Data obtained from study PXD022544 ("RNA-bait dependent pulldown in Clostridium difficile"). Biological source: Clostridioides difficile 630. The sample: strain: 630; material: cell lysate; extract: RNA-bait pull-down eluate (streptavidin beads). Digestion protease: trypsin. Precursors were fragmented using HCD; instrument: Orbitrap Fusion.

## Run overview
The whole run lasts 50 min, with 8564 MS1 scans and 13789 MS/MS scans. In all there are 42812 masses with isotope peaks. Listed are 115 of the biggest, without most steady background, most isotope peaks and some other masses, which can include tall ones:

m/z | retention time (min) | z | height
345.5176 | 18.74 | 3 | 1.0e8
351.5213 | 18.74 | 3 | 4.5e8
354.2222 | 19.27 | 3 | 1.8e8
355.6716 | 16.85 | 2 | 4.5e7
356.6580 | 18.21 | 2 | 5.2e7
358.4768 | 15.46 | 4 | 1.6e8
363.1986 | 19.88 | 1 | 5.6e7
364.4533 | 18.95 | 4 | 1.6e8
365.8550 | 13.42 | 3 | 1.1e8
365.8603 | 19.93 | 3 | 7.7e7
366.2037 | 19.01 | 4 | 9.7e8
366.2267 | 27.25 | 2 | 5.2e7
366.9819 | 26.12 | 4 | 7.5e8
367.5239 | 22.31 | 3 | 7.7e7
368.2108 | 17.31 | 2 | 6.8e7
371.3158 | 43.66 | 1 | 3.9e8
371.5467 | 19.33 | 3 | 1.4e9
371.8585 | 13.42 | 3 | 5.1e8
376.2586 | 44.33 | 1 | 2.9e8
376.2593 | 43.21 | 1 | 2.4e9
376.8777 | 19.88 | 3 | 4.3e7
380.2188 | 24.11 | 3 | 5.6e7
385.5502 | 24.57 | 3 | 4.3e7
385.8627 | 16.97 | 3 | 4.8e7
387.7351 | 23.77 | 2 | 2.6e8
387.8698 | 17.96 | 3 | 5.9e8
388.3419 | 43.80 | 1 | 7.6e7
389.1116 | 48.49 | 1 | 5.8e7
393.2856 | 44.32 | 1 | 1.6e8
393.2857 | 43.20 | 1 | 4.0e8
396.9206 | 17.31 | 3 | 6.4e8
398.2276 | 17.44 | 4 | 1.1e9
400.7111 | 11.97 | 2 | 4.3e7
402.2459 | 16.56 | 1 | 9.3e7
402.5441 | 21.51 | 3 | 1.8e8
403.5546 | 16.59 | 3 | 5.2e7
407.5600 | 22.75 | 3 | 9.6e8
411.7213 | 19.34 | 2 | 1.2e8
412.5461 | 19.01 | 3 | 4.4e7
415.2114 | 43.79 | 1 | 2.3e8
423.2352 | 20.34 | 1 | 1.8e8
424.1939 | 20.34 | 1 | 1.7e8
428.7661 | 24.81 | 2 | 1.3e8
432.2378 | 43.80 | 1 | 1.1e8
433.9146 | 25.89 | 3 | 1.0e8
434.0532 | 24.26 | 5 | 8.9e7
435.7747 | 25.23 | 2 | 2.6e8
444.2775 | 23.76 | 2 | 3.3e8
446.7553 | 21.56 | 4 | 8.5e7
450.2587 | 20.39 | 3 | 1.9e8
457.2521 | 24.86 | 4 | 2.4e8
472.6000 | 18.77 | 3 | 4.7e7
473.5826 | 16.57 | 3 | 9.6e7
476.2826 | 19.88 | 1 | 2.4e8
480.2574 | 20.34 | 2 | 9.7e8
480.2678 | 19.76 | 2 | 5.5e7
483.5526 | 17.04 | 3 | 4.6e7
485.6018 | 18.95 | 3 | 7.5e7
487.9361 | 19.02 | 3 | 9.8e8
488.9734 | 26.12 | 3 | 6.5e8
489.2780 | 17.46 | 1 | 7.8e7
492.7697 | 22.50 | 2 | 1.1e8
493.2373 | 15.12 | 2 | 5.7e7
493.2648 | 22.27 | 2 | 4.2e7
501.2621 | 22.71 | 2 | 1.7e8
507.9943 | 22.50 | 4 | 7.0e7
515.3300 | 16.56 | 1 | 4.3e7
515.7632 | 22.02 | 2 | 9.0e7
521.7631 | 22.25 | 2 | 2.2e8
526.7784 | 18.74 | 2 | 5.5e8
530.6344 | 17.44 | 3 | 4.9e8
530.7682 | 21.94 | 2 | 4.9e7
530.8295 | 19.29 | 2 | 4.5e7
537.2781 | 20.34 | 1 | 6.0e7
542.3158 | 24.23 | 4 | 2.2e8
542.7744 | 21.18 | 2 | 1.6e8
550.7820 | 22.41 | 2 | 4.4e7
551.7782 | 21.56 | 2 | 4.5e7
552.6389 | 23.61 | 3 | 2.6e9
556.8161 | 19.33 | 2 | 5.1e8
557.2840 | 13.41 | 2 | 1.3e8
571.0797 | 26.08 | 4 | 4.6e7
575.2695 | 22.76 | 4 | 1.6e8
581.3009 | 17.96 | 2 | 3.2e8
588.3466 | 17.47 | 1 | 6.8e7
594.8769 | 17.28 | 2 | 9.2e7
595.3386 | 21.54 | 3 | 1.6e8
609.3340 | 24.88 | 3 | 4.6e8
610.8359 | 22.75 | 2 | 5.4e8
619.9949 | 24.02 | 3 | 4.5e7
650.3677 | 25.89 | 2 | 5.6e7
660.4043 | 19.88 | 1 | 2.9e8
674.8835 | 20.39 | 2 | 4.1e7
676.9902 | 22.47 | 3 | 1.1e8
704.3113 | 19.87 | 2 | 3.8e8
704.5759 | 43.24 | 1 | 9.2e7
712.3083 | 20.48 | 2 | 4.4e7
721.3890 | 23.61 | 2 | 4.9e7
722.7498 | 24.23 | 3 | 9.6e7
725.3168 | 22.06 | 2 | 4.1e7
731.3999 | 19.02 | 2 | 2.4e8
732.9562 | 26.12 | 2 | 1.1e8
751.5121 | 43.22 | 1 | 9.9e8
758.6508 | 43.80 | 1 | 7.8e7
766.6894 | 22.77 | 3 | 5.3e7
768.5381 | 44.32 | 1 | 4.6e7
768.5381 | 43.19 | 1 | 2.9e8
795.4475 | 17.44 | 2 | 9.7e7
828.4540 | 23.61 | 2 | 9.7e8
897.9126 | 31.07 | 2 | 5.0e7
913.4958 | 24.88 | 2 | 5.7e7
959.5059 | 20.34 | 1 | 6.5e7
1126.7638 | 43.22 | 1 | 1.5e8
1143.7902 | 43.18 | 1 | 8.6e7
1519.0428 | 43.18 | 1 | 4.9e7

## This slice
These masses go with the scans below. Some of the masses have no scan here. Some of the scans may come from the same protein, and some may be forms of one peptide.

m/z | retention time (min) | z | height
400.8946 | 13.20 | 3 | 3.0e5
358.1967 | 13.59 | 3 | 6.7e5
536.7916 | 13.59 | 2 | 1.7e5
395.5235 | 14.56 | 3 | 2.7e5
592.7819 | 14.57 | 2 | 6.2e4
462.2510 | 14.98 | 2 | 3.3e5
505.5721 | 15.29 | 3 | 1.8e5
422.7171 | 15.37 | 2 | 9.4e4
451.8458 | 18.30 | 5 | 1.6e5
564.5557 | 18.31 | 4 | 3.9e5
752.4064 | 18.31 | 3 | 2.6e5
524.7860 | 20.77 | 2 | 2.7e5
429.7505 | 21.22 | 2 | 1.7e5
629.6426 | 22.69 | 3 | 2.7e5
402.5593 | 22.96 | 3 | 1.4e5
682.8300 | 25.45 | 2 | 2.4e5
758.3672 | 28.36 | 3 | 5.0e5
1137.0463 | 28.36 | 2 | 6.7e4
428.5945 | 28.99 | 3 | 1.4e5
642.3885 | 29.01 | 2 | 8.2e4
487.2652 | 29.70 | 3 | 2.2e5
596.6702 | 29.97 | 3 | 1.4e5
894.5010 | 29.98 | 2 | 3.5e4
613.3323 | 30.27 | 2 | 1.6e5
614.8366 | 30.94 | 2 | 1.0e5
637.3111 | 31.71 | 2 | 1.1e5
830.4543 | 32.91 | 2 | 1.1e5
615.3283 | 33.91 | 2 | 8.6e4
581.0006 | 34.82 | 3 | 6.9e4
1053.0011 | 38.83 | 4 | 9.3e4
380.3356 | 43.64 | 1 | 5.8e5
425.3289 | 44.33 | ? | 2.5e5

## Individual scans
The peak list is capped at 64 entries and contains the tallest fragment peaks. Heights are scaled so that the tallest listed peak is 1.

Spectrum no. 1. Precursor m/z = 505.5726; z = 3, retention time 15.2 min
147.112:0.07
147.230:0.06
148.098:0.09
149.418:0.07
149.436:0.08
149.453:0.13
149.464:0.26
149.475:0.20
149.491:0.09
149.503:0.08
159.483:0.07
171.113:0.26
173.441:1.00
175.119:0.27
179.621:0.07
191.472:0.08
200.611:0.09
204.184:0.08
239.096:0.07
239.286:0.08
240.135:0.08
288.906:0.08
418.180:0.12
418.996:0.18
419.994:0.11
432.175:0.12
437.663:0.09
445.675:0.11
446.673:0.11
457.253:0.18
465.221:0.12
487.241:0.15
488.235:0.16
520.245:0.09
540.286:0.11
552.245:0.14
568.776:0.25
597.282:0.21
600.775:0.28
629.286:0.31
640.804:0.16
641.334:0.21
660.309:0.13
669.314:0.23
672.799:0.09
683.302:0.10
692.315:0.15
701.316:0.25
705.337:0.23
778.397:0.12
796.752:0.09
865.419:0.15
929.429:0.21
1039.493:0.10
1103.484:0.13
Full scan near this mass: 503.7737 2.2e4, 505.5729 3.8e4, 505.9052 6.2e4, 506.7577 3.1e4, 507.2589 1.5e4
Annotation:
b2 171.113
y1 175.119
b3-H2O 240.135
y4 457.253
y8²⁺ 465.221
y5-CH4SO 540.286
y10²⁺ 552.245
y11-CH4SO²⁺ 568.776
y12-CH4SO²⁺ 597.282
y11²⁺ 600.775
y12²⁺ 629.286
y13-CH4SO²⁺ 640.804
y6-CH4SO 641.334
y14-CH4SO²⁺ 669.314
y13²⁺ 672.799
y14-H2O²⁺ 692.315
y14²⁺ 701.316
y6 705.337
y7-CH4SO 778.397
y8 929.429
y10-CH4SO 1039.493
y10 1103.484
Proposed peptide: IGSGPSSSHTM(+15.99)GPQR (confident)
Source protein: L-serine dehydratase (sdaB, Q17ZW7)

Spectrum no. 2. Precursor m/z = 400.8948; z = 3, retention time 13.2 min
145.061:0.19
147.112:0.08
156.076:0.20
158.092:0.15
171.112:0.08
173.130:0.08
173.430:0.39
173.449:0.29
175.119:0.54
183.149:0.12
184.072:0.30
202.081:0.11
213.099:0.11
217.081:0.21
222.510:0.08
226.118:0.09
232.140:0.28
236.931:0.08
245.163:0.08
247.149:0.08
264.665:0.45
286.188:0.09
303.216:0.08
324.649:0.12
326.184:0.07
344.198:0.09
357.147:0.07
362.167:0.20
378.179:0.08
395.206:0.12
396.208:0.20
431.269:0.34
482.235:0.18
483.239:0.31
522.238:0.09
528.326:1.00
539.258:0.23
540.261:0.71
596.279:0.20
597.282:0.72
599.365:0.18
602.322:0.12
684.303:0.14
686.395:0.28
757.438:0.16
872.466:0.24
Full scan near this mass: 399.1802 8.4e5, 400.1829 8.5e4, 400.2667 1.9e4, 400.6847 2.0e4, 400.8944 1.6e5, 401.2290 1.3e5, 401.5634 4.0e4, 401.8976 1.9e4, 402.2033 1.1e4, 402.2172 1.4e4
Annotation:
y1-NH3 158.092
y1 175.119
y4²⁺ 264.665
y2-NH3 286.188
y2 303.216
y3 431.269
y4 528.326
y5 599.365
b6 602.322
y6 686.395
y7 757.438
y8 872.466
Proposed peptide: KVTDASAPQKR (confident)
Source protein: Small ribosomal subunit protein uS12 (rpsL, Q18CF2)

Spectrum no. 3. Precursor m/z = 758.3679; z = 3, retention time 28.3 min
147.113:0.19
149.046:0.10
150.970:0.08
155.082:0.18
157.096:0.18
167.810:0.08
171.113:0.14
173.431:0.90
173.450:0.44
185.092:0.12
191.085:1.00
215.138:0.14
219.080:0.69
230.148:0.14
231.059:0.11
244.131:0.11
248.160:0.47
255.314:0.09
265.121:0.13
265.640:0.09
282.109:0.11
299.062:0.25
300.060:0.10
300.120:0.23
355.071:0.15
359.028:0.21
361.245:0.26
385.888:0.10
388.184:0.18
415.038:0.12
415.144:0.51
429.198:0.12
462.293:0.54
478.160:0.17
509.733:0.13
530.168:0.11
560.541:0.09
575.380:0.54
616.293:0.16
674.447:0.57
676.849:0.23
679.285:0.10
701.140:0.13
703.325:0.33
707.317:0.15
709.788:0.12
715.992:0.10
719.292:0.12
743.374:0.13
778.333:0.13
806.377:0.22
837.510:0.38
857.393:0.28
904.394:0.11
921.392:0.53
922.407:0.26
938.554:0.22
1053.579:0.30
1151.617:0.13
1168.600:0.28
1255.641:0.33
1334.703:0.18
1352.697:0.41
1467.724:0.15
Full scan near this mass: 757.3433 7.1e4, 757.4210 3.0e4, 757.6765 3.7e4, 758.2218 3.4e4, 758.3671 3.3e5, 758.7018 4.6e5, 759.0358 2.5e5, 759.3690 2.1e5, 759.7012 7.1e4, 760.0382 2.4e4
Annotation:
y1 147.113
b2-CH4SO 155.082
internal PS-CO 157.096
internal PS 185.092
a2 191.085
internal LT 215.138
b2 219.080
y2-H2O 230.148
internal DK 244.131
y2 248.160
internal TY 265.121
internal DPS-H2O 282.109
internal DPS 300.120
y3 361.245
internal SGDK 388.184
internal DPSD 415.144
y4 462.293
b5 478.160
b10²⁺ 509.733
y5 575.380
y6 674.447
y12²⁺ 676.849
b14-H2O²⁺ 709.788
b8 806.377
y7 837.510
b9 921.392
y8 938.554
y9 1053.579
y10 1168.600
y11 1255.641
y12-H2O 1334.703
y12 1352.697
y13 1467.724
Proposed peptide: M(+15.99)ASGDKTVDPSDDTYVLTLTK (confident)
Source protein: Hemagglutinin/adhesin cwpV (cwpV, Q188W0)

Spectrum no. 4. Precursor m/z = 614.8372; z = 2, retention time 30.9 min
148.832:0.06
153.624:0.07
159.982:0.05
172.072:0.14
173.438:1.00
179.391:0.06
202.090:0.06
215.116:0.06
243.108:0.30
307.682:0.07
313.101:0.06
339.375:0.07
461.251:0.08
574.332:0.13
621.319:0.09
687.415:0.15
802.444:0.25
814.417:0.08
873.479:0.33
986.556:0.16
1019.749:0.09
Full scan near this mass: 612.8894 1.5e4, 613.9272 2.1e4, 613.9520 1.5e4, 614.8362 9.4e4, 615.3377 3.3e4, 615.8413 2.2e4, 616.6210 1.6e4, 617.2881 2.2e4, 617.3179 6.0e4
Annotation:
b2 172.072
a3 215.116
b3 243.108
y5 461.251
y6 574.332
y7 687.415
y8 802.444
y9 873.479
y10 986.556
Proposed peptide: NGALADIISAGAR (confident)
Source protein: Aconitate hydratase (Citrate hydro-lyase) (acnB, Q18A28)

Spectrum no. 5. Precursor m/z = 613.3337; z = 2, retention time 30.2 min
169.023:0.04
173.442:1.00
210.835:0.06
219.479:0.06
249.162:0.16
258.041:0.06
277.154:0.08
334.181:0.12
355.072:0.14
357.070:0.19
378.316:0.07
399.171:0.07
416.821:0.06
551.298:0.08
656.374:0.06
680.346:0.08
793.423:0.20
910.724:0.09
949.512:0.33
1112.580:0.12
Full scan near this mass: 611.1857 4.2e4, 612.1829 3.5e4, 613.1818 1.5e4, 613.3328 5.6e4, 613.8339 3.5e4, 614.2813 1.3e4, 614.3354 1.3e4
Annotation:
a2 249.162
b2 277.154
b3 334.181
y4 551.298
y5 680.346
y6 793.423
y8 949.512
y9 1112.580
Proposed peptide: IYGVLETQFR (confident)
Source protein: Small ribosomal subunit protein uS4 (rpsD, Q18CI6)

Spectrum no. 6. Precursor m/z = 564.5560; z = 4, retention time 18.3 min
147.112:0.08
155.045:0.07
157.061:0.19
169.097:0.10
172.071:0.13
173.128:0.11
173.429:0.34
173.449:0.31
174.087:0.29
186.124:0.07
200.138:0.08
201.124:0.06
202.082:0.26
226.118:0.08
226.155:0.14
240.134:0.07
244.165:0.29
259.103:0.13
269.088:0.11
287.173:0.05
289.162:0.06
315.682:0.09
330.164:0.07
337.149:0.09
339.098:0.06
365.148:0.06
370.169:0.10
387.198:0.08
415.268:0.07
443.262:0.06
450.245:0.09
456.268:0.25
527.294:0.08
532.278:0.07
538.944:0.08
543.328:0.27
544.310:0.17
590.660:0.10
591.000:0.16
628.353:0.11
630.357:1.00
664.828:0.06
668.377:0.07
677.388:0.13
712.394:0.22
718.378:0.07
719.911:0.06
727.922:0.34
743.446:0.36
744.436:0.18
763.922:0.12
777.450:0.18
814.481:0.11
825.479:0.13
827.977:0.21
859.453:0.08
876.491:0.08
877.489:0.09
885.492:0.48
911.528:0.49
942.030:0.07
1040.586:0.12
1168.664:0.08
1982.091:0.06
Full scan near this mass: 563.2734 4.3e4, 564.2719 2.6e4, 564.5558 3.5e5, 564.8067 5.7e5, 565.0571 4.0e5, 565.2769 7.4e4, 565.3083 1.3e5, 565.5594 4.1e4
Annotation:
y1 147.112
internal PA 169.097
internal GN 172.071
internal TV-CO 173.128
a2 174.087
internal GK 186.124
internal TV 201.124
b2 202.082
y2-H2O 226.155
y2 244.165
b3 259.103
internal TGK 287.173
y6²⁺ 315.682
internal IDT 330.164
internal SGNK 387.198
internal TGKK 415.268
internal GKKE 443.262
y9²⁺ 456.268
y5 543.328
y17³⁺ 590.660
y17³⁺ iso1 591.000
y18³⁺ 628.353
y6 630.357
y13²⁺ 677.388
y14²⁺ 727.922
y7 743.446
y15²⁺ 777.450
y8 814.481
y16²⁺ 827.977
y17-H2O²⁺ 876.491
y17²⁺ 885.492
y9 911.528
y18²⁺ 942.030
y10 1040.586
y11 1168.664
Proposed peptide: NSGNIDTVTGKKEPAISGNKPK (confident)
Source protein: Cell surface protein cwp66 (cwp66, Q183M7)

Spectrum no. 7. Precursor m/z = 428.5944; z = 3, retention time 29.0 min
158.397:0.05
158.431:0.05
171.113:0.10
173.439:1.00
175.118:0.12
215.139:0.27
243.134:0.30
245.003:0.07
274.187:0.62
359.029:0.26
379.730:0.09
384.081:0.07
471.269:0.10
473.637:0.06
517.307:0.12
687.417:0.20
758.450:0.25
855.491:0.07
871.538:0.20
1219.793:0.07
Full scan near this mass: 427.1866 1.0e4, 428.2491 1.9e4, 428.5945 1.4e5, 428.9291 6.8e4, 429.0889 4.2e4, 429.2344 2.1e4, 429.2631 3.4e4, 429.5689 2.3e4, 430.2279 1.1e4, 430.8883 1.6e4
Annotation:
b2 171.113
y1 175.118
internal LE-CO 215.139
internal LE 243.134
y2 274.187
y7²⁺ 379.730
y4 517.307
y6 687.417
y7 758.450
y8 871.538
Proposed peptide: AVLELAGLKDVR (confident)
Source protein: Small ribosomal subunit protein uS5 (rpsE, Q18CH3)

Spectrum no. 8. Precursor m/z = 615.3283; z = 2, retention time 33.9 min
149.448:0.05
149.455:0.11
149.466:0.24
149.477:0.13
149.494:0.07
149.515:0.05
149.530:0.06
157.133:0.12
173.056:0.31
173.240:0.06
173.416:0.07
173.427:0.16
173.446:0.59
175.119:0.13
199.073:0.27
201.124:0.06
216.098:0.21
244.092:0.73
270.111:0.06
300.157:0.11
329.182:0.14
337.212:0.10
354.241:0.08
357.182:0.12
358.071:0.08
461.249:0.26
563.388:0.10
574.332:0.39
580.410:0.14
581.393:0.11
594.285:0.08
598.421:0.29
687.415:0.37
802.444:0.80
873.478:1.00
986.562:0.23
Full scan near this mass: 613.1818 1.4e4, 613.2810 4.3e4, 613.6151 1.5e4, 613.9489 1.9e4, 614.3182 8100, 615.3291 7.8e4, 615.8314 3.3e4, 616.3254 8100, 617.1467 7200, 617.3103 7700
Compared with scan 4, this peptide measures about 0.98 Da heavier. The peaks in common include that scan's y5, y6, y7, y8, y9 and y10. Shifted by that mass: that scan's b2 to 173.056, b3 to 244.092.
Annotation:
b2 173.056
y1 175.119
internal IS 201.124
a3 216.098
b3 244.092
internal LAD 300.157
internal ISAG 329.182
y5 461.249
y6 574.332
y7 687.415
y8 802.444
y9 873.478
y10 986.562
Proposed peptide: N(+0.98)GALADIISAGAR (confident)
Source protein: Aconitate hydratase (Citrate hydro-lyase) (acnB, Q18A28)

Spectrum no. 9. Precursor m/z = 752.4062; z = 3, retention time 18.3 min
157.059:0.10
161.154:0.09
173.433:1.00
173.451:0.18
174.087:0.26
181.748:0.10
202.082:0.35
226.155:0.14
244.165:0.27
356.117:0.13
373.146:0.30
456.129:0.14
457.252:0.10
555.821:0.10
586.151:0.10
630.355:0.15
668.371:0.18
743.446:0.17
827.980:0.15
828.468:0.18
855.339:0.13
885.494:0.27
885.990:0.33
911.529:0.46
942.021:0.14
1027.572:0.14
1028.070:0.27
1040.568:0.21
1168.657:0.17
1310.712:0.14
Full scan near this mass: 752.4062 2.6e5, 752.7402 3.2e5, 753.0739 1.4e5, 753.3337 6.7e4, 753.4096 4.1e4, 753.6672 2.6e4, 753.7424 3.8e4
Same neutral mass as scan 6, at another charge and at about the same time. The peaks in common include scan 6's y6, y7, y9, y10, y11, y16²⁺, y17²⁺ and y18²⁺.
Annotation:
a2 174.087
b2 202.082
y2-H2O 226.155
y2 244.165
b4-NH3 356.117
b4 373.146
y6 630.355
y7 743.446
y16²⁺ 827.980
y17²⁺ 885.494
y17²⁺ iso1 885.990
y9 911.529
y18²⁺ 942.021
y20²⁺ 1027.572
y20²⁺ iso1 1028.070
y10 1040.568
y11 1168.657
Proposed peptide: NSGNIDTVTGKKEPAISGNKPK (fairly confident)
Source protein: Cell surface protein cwp66 (cwp66, Q183M7)

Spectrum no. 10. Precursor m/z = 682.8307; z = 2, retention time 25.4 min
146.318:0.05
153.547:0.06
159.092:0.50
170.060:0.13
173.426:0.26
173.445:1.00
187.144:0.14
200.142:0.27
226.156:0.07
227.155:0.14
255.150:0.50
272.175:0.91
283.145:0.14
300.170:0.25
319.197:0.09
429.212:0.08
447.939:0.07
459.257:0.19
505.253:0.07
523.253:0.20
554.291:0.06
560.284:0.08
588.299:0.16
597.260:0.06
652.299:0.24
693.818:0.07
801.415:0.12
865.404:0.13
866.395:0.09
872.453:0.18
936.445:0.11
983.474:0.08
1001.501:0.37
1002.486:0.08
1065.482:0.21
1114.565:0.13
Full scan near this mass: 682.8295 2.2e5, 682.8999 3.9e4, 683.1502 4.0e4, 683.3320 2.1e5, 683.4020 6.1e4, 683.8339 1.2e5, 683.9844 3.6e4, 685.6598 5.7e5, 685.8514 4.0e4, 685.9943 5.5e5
Annotation:
imm. W 159.092
a2 272.175
b2 300.170
y3 319.197
b3 429.212
y5-CH4SO 459.257
y5 523.253
y6-CH4SO 588.299
b5-NH3 597.260
y6 652.299
y8 865.404
y9 936.445
y10 1065.482
y11-CH4SO 1114.565
Proposed peptide: WLEANVEGM(+15.99)TAK (confident)
Source protein: Small ribosomal subunit protein uS4 (rpsD, Q18CI6)

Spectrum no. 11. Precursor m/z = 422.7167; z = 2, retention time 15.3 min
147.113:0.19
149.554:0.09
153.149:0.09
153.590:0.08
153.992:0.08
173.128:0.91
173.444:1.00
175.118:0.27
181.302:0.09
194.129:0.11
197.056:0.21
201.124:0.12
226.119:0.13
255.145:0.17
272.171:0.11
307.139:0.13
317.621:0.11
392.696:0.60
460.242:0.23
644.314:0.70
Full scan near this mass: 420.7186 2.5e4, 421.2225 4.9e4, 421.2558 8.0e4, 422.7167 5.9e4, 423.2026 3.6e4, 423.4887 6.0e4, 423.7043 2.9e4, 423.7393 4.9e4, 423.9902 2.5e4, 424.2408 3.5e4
Annotation:
a2 173.128
y1 175.118
b2 201.124
y2-NH3 255.145
y2 272.171
y6 644.314
Proposed peptide: SLGSNNPR (tentative)
Source protein: Small ribosomal subunit protein uS5 (rpsE, Q18CH3), if the peptide is right

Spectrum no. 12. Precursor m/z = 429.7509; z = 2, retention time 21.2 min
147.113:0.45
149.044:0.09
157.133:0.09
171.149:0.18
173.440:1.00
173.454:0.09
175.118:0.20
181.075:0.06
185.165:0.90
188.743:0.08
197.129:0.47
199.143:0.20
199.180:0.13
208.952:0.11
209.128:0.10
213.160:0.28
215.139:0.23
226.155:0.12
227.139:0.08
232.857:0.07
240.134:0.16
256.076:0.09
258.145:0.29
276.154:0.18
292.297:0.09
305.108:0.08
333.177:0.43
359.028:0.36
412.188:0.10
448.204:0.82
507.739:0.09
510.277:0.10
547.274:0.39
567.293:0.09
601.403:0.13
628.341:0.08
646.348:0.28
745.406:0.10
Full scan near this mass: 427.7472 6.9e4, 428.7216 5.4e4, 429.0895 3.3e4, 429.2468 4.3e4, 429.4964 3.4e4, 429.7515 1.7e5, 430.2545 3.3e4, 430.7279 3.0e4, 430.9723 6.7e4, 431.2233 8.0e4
Annotation:
y1 147.113
internal VV-CO 171.149
a2 185.165
internal VV 199.143
b2 213.160
y2-H2O 258.145
y2 276.154
y3 333.177
y4 448.204
y5 547.274
y6-H2O 628.341
y6 646.348
y7 745.406
Proposed peptide: IVVVN(+0.98)GEK (confident)
Source protein: Cell surface protein cwp66 (cwp66, Q183M7)

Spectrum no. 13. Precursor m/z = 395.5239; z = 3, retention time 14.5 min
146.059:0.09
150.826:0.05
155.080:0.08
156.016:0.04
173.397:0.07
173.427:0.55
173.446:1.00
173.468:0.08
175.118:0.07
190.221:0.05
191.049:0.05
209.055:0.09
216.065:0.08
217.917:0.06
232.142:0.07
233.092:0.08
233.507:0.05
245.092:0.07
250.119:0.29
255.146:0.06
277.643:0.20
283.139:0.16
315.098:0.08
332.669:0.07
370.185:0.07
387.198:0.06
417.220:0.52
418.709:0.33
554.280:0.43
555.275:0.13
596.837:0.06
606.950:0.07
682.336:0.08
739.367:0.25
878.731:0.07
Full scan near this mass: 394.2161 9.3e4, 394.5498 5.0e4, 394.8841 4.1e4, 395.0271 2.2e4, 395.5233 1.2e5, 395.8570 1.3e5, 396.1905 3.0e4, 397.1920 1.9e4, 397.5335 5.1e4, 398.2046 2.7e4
Annotation:
internal PG 155.080
y1 175.118
y2 232.142
a2 250.119
y5²⁺ 277.643
internal PGQ 283.139
y7²⁺ 370.185
y4 417.220
y8²⁺ 418.709
y5 554.280
y6 682.336
y7 739.367
Proposed peptide: NYAPGQHGQGR (confident)
Source protein: Small ribosomal subunit protein uS4 (rpsD, Q18CI6)

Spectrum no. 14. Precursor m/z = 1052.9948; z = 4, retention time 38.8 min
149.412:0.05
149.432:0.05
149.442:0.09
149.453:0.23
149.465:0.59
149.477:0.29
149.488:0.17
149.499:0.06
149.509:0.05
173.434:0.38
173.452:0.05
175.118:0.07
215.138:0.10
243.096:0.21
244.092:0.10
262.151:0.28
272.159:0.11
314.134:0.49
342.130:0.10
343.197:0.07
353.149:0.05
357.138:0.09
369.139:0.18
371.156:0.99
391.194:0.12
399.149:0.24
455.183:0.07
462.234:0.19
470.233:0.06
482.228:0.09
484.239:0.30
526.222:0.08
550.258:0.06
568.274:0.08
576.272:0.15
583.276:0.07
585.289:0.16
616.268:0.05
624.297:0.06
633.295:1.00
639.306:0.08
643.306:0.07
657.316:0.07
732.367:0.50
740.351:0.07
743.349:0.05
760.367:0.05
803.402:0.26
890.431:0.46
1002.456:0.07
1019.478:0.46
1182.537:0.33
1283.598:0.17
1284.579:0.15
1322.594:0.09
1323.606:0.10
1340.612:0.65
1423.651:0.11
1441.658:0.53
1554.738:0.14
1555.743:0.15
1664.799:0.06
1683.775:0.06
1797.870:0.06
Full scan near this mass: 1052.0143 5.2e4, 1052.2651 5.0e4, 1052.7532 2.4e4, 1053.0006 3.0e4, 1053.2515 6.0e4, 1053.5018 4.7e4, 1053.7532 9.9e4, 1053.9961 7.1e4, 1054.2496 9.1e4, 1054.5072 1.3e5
Annotation: no assignments
Proposed peptide: none found

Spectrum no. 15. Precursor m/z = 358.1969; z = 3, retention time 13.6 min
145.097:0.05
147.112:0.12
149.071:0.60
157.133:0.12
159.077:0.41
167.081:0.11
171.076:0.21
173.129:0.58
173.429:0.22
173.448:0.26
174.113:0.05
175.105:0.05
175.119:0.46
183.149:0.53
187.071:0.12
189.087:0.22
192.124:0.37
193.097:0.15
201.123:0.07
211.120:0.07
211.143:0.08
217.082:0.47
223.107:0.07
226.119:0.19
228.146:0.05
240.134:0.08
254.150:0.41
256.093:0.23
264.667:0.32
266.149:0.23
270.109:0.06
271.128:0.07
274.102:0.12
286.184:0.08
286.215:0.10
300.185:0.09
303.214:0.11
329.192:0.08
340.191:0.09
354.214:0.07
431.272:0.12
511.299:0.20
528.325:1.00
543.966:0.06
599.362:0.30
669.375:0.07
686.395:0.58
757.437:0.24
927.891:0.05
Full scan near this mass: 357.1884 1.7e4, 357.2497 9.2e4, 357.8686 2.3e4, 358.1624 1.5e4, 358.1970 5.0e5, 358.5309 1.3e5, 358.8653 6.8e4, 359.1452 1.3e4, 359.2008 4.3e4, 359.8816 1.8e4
Relative to scan 2, this peptide measures about 128.09 Da lighter. The peaks in common include that scan's y1, y2, y3, y4, y4²⁺, y5, y6 and y7.
Annotation:
internal AS 159.077
a2 173.129
y1 175.119
internal DA 187.071
internal TD-CO 189.087
b2 201.123
internal TD 217.082
internal PQ 226.119
internal DAS-H2O 256.093
y4²⁺ 264.667
internal DAS 274.102
y5²⁺ 300.185
y2 303.214
internal PQK 354.214
y3 431.272
y4-NH3 511.299
y4 528.325
y5 599.362
y6 686.395
y7 757.437
Proposed peptide: VTDASAPQKR (confident)
Source protein: Small ribosomal subunit protein uS12 (rpsL, Q18CF2)

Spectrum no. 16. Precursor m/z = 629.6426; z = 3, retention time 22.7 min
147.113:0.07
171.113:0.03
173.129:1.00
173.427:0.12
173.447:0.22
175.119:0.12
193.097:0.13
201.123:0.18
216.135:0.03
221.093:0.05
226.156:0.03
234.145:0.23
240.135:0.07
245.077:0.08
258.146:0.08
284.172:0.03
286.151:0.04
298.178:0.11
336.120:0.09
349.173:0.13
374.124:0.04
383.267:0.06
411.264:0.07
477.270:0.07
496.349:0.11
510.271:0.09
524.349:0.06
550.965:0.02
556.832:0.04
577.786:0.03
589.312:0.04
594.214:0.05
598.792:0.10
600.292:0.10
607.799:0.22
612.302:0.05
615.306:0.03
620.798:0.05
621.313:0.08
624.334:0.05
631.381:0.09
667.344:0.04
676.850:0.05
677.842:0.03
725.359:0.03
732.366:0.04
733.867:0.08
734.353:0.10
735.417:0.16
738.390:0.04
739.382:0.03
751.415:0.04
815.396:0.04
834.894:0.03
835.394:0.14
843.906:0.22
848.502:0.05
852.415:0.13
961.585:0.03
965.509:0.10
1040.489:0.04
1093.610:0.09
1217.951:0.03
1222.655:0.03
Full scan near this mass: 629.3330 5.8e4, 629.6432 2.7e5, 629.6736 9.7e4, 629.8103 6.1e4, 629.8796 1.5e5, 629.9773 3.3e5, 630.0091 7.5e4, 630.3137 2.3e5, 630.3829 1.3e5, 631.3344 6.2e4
Annotation:
y1 147.113
internal LG 171.113
a2 173.129
internal GY-CO 193.097
b2 201.123
y2-H2O 216.135
internal GY 221.093
y2 234.145
b3-H2O 240.135
internal DE 245.077
b3 258.146
internal GYD 336.120
y3 349.173
internal DEE 374.124
y4 477.270
y5 624.334
y11-H2O²⁺ 667.344
y12-NH3²⁺ 725.359
y12²⁺ 733.867
y6 738.390
y13²⁺ 815.396
y14-H2O²⁺ 834.894
y7-NH3 835.394
y14²⁺ 843.906
y7 852.415
y8 965.509
y9 1093.610
y10 1222.655
Proposed peptide: SLGYDEEKINNFKDSK (confident)
Source protein: (R)-2-hydroxy-4-methylpentanoate CoA-transferase (hadA, Q5U921)

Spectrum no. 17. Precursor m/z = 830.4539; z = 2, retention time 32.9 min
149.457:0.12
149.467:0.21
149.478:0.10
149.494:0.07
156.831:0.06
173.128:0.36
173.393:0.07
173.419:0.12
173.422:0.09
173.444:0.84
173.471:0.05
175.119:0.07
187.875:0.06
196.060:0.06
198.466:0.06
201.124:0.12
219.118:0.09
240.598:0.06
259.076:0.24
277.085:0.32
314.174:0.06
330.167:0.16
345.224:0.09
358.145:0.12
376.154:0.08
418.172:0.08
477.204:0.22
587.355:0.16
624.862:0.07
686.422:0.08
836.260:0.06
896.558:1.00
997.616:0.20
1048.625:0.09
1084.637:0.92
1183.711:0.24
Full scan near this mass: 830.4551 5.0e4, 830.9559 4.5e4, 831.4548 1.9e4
Annotation:
a2 173.128
y1 175.119
b2 201.124
internal EM(+15.99)-H2O 259.076
internal EM(+15.99) 277.085
internal LEA 314.174
b3 330.167
y3 345.224
internal EM(+15.99)V-H2O 358.145
internal EM(+15.99)V 376.154
b4 477.204
y5 587.355
y6 686.422
y8 896.558
y9 997.616
y10 1084.637
y11 1183.711
Proposed peptide: SIEM(+15.99)VSTPIVLEAVR (confident)
Source protein: Transcription antiterminator (CD630_05160, Q188W2)

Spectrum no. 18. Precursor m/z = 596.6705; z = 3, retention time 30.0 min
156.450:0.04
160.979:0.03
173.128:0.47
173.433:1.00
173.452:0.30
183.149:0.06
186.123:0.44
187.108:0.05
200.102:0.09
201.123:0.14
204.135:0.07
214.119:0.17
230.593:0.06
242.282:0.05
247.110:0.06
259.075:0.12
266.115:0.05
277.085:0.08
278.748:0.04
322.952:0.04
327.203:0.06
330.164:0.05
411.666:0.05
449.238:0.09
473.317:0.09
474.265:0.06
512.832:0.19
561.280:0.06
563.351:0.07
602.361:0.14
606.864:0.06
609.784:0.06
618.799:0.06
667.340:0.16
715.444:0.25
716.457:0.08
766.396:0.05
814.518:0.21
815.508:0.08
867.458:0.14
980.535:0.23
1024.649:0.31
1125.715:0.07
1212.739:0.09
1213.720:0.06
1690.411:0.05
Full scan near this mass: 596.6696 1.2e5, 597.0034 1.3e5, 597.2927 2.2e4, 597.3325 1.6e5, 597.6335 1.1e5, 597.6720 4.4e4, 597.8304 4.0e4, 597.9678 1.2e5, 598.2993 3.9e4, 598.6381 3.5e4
Relative to scan 17, this peptide measures about 128.10 Da heavier. Recurring here: that scan's b2 and b3. Shifted by that mass: that scan's y3 to 473.317 (y4 here), y5 to 715.444 (y6 here), y6 to 814.518 (y7 here), y8 to 1024.649 (y9 here), y9 to 1125.715 (y10 here).
Annotation:
a2 173.128
b2 201.123
b3 330.164
y4 473.317
y9²⁺ 512.832
y10²⁺ 563.351
y5 602.361
y11²⁺ 606.864
y6 715.444
y7 814.518
y9 1024.649
y10 1125.715
y11 1212.739
Proposed peptide: SIEM(+15.99)VSTPIVLEAVRK (confident)
Source protein: Transcription antiterminator (CD630_05160, Q188W2)

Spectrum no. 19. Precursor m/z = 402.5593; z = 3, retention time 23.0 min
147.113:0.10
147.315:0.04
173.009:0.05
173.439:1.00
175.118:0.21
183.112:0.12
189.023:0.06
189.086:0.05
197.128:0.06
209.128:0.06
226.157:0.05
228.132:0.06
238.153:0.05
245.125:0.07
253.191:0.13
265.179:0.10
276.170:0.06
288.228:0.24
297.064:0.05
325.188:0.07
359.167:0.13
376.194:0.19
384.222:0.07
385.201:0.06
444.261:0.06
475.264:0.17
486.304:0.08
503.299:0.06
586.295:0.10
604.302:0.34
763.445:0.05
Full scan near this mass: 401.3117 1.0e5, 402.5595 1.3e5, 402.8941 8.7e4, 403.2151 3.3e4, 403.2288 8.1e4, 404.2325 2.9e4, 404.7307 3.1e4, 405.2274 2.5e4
Annotation:
y1 175.118
y2-NH3 245.125
b2 276.170
y3-NH3 359.167
y3 376.194
y4 475.264
b4 503.299
y5-H2O 586.295
y5 604.302
Proposed peptide: FKNLVEVNSR (confident)
Source protein: Small ribosomal subunit protein uS4 (rpsD, Q18CI6)

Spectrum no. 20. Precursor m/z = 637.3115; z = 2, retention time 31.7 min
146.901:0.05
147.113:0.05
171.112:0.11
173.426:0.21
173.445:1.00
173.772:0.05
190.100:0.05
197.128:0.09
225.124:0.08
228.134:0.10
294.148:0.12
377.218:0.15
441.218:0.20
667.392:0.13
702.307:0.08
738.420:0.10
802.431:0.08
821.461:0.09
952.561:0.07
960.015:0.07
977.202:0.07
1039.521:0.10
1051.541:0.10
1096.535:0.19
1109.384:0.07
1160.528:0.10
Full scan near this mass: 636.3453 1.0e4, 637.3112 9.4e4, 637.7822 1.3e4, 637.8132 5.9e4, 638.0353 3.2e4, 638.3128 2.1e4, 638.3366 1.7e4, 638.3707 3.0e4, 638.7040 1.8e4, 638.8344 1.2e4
Annotation:
y1 147.113
b2 171.112
b3 228.134
y2 294.148
y3-CH4SO 377.218
y3 441.218
b7-H2O 702.307
y6-CH4SO 738.420
y10-CH4SO 1096.535
y10 1160.528
Proposed peptide: IGGDEFTIFM(+15.99)K (confident)
Source protein: Signaling protein (CD630_36250, Q181M5)

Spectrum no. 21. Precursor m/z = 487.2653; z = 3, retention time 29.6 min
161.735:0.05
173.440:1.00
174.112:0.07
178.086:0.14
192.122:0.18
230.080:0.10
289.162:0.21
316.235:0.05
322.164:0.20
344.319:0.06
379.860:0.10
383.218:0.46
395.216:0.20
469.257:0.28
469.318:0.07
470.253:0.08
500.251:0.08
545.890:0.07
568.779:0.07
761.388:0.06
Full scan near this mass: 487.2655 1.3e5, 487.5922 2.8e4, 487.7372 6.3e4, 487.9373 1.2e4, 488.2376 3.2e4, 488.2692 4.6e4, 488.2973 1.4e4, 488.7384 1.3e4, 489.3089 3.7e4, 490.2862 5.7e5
Annotation: no assignments
Proposed peptide: no confident match

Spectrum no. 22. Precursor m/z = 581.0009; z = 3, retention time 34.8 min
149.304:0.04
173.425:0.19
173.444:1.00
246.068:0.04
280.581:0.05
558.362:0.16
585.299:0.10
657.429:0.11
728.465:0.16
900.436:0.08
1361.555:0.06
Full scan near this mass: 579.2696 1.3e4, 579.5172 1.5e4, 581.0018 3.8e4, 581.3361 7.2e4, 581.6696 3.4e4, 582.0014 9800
Annotation:
y6 558.362
b5 585.299
y7 657.429
y8 728.465
b8 900.436
Proposed peptide: NKNDLIDSLAVGVLAAK (fairly confident)
Source protein: Cell surface protein cwp66 (cwp66, Q183M7)

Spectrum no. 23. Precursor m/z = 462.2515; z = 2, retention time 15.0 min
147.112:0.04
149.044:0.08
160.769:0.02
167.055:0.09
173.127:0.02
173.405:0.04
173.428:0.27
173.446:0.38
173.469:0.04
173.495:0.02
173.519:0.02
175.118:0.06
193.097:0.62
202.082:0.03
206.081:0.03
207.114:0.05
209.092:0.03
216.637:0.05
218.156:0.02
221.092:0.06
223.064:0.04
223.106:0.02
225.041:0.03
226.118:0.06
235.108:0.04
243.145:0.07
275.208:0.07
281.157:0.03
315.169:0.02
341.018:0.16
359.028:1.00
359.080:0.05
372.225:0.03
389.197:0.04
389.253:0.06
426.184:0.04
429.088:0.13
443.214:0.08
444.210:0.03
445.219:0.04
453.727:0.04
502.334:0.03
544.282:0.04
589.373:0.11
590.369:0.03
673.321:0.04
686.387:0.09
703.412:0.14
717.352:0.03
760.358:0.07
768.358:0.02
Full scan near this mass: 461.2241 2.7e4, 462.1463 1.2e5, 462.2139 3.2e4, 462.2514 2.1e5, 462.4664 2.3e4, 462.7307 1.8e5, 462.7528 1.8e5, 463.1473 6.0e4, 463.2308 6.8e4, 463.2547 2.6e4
Annotation:
y1 147.112
a2 193.097
b2 221.092
y2 275.208
internal NSL 315.169
y3-NH3 372.225
b7²⁺ 389.197
y3 389.253
y4 502.334
y5 589.373
y6-NH3 686.387
y6 703.412
b7-NH3 760.358
Proposed peptide: GYNSLNKK (confident)
Source protein: Small ribosomal subunit protein uS12 (rpsL, Q18CF2)

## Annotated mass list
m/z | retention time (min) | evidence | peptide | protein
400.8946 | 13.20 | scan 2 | KVTDASAPQKR | rpsL
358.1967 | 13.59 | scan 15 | VTDASAPQKR | rpsL
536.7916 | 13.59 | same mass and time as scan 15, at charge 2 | VTDASAPQKR | rpsL
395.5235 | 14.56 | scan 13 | NYAPGQHGQGR | rpsD
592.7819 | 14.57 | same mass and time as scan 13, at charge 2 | NYAPGQHGQGR | rpsD
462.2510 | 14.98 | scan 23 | GYNSLNKK | rpsL
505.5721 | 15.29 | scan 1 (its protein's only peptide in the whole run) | IGSGPSSSHTM(+15.99)GPQR | sdaB (rests on one peptide)
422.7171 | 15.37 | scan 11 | SLGSNNPR (uncertain) | rpsE, if the peptide is right
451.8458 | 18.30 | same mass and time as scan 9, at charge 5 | NSGNIDTVTGKKEPAISGNKPK | cwp66
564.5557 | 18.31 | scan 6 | NSGNIDTVTGKKEPAISGNKPK | cwp66
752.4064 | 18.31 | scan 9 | NSGNIDTVTGKKEPAISGNKPK | cwp66
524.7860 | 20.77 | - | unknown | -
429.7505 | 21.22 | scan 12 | IVVVN(+0.98)GEK | cwp66
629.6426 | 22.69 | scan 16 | SLGYDEEKINNFKDSK | hadA
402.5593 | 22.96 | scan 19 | FKNLVEVNSR | rpsD
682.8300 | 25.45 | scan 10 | WLEANVEGM(+15.99)TAK | rpsD
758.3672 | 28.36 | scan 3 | M(+15.99)ASGDKTVDPSDDTYVLTLTK | cwpV
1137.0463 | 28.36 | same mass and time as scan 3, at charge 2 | M(+15.99)ASGDKTVDPSDDTYVLTLTK | cwpV
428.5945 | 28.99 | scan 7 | AVLELAGLKDVR | rpsE
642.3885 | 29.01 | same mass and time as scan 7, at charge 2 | AVLELAGLKDVR | rpsE
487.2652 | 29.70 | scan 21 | unknown | -
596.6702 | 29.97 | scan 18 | SIEM(+15.99)VSTPIVLEAVRK | Transcription antiterminator (Q188W2)
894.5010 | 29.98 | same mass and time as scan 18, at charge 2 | SIEM(+15.99)VSTPIVLEAVRK | Transcription antiterminator (Q188W2)
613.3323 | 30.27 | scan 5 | IYGVLETQFR | rpsD
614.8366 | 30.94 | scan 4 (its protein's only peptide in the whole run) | NGALADIISAGAR | acnB (rests on one peptide)
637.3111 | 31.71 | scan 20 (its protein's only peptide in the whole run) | IGGDEFTIFM(+15.99)K | Signaling protein (Q181M5) (rests on one peptide)
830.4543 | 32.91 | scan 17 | SIEM(+15.99)VSTPIVLEAVR | Transcription antiterminator (Q188W2)
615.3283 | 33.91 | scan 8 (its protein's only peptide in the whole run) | N(+0.98)GALADIISAGAR | acnB (rests on one peptide)
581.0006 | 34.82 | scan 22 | NKNDLIDSLAVGVLAAK | cwp66
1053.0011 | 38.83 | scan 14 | unknown | -
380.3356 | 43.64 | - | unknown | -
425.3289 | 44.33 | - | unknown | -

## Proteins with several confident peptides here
- Scans 2, 15 and 23: 3 peptides of Small ribosomal subunit protein uS12 (rpsL, Q18CF2). These scans cover residues 27-44 of its 140 residues.
- Scans 5, 10, 13 and 19: 4 peptides of Small ribosomal subunit protein uS4 (rpsD, Q18CI6). These scans cover residues 37-47, 66-75, 157-166 and 171-182 of its 207 residues.
- Scans 6, 9, 12 and 22: 3 peptides of Cell surface protein cwp66 (cwp66, Q183M7). These scans cover residues 157-164, 264-280 and 477-498 of its 610 residues.
- Scans 17 and 18: 2 peptides of Transcription antiterminator (CD630_05160, Q188W2). These scans cover residues 664-679 of its 944 residues.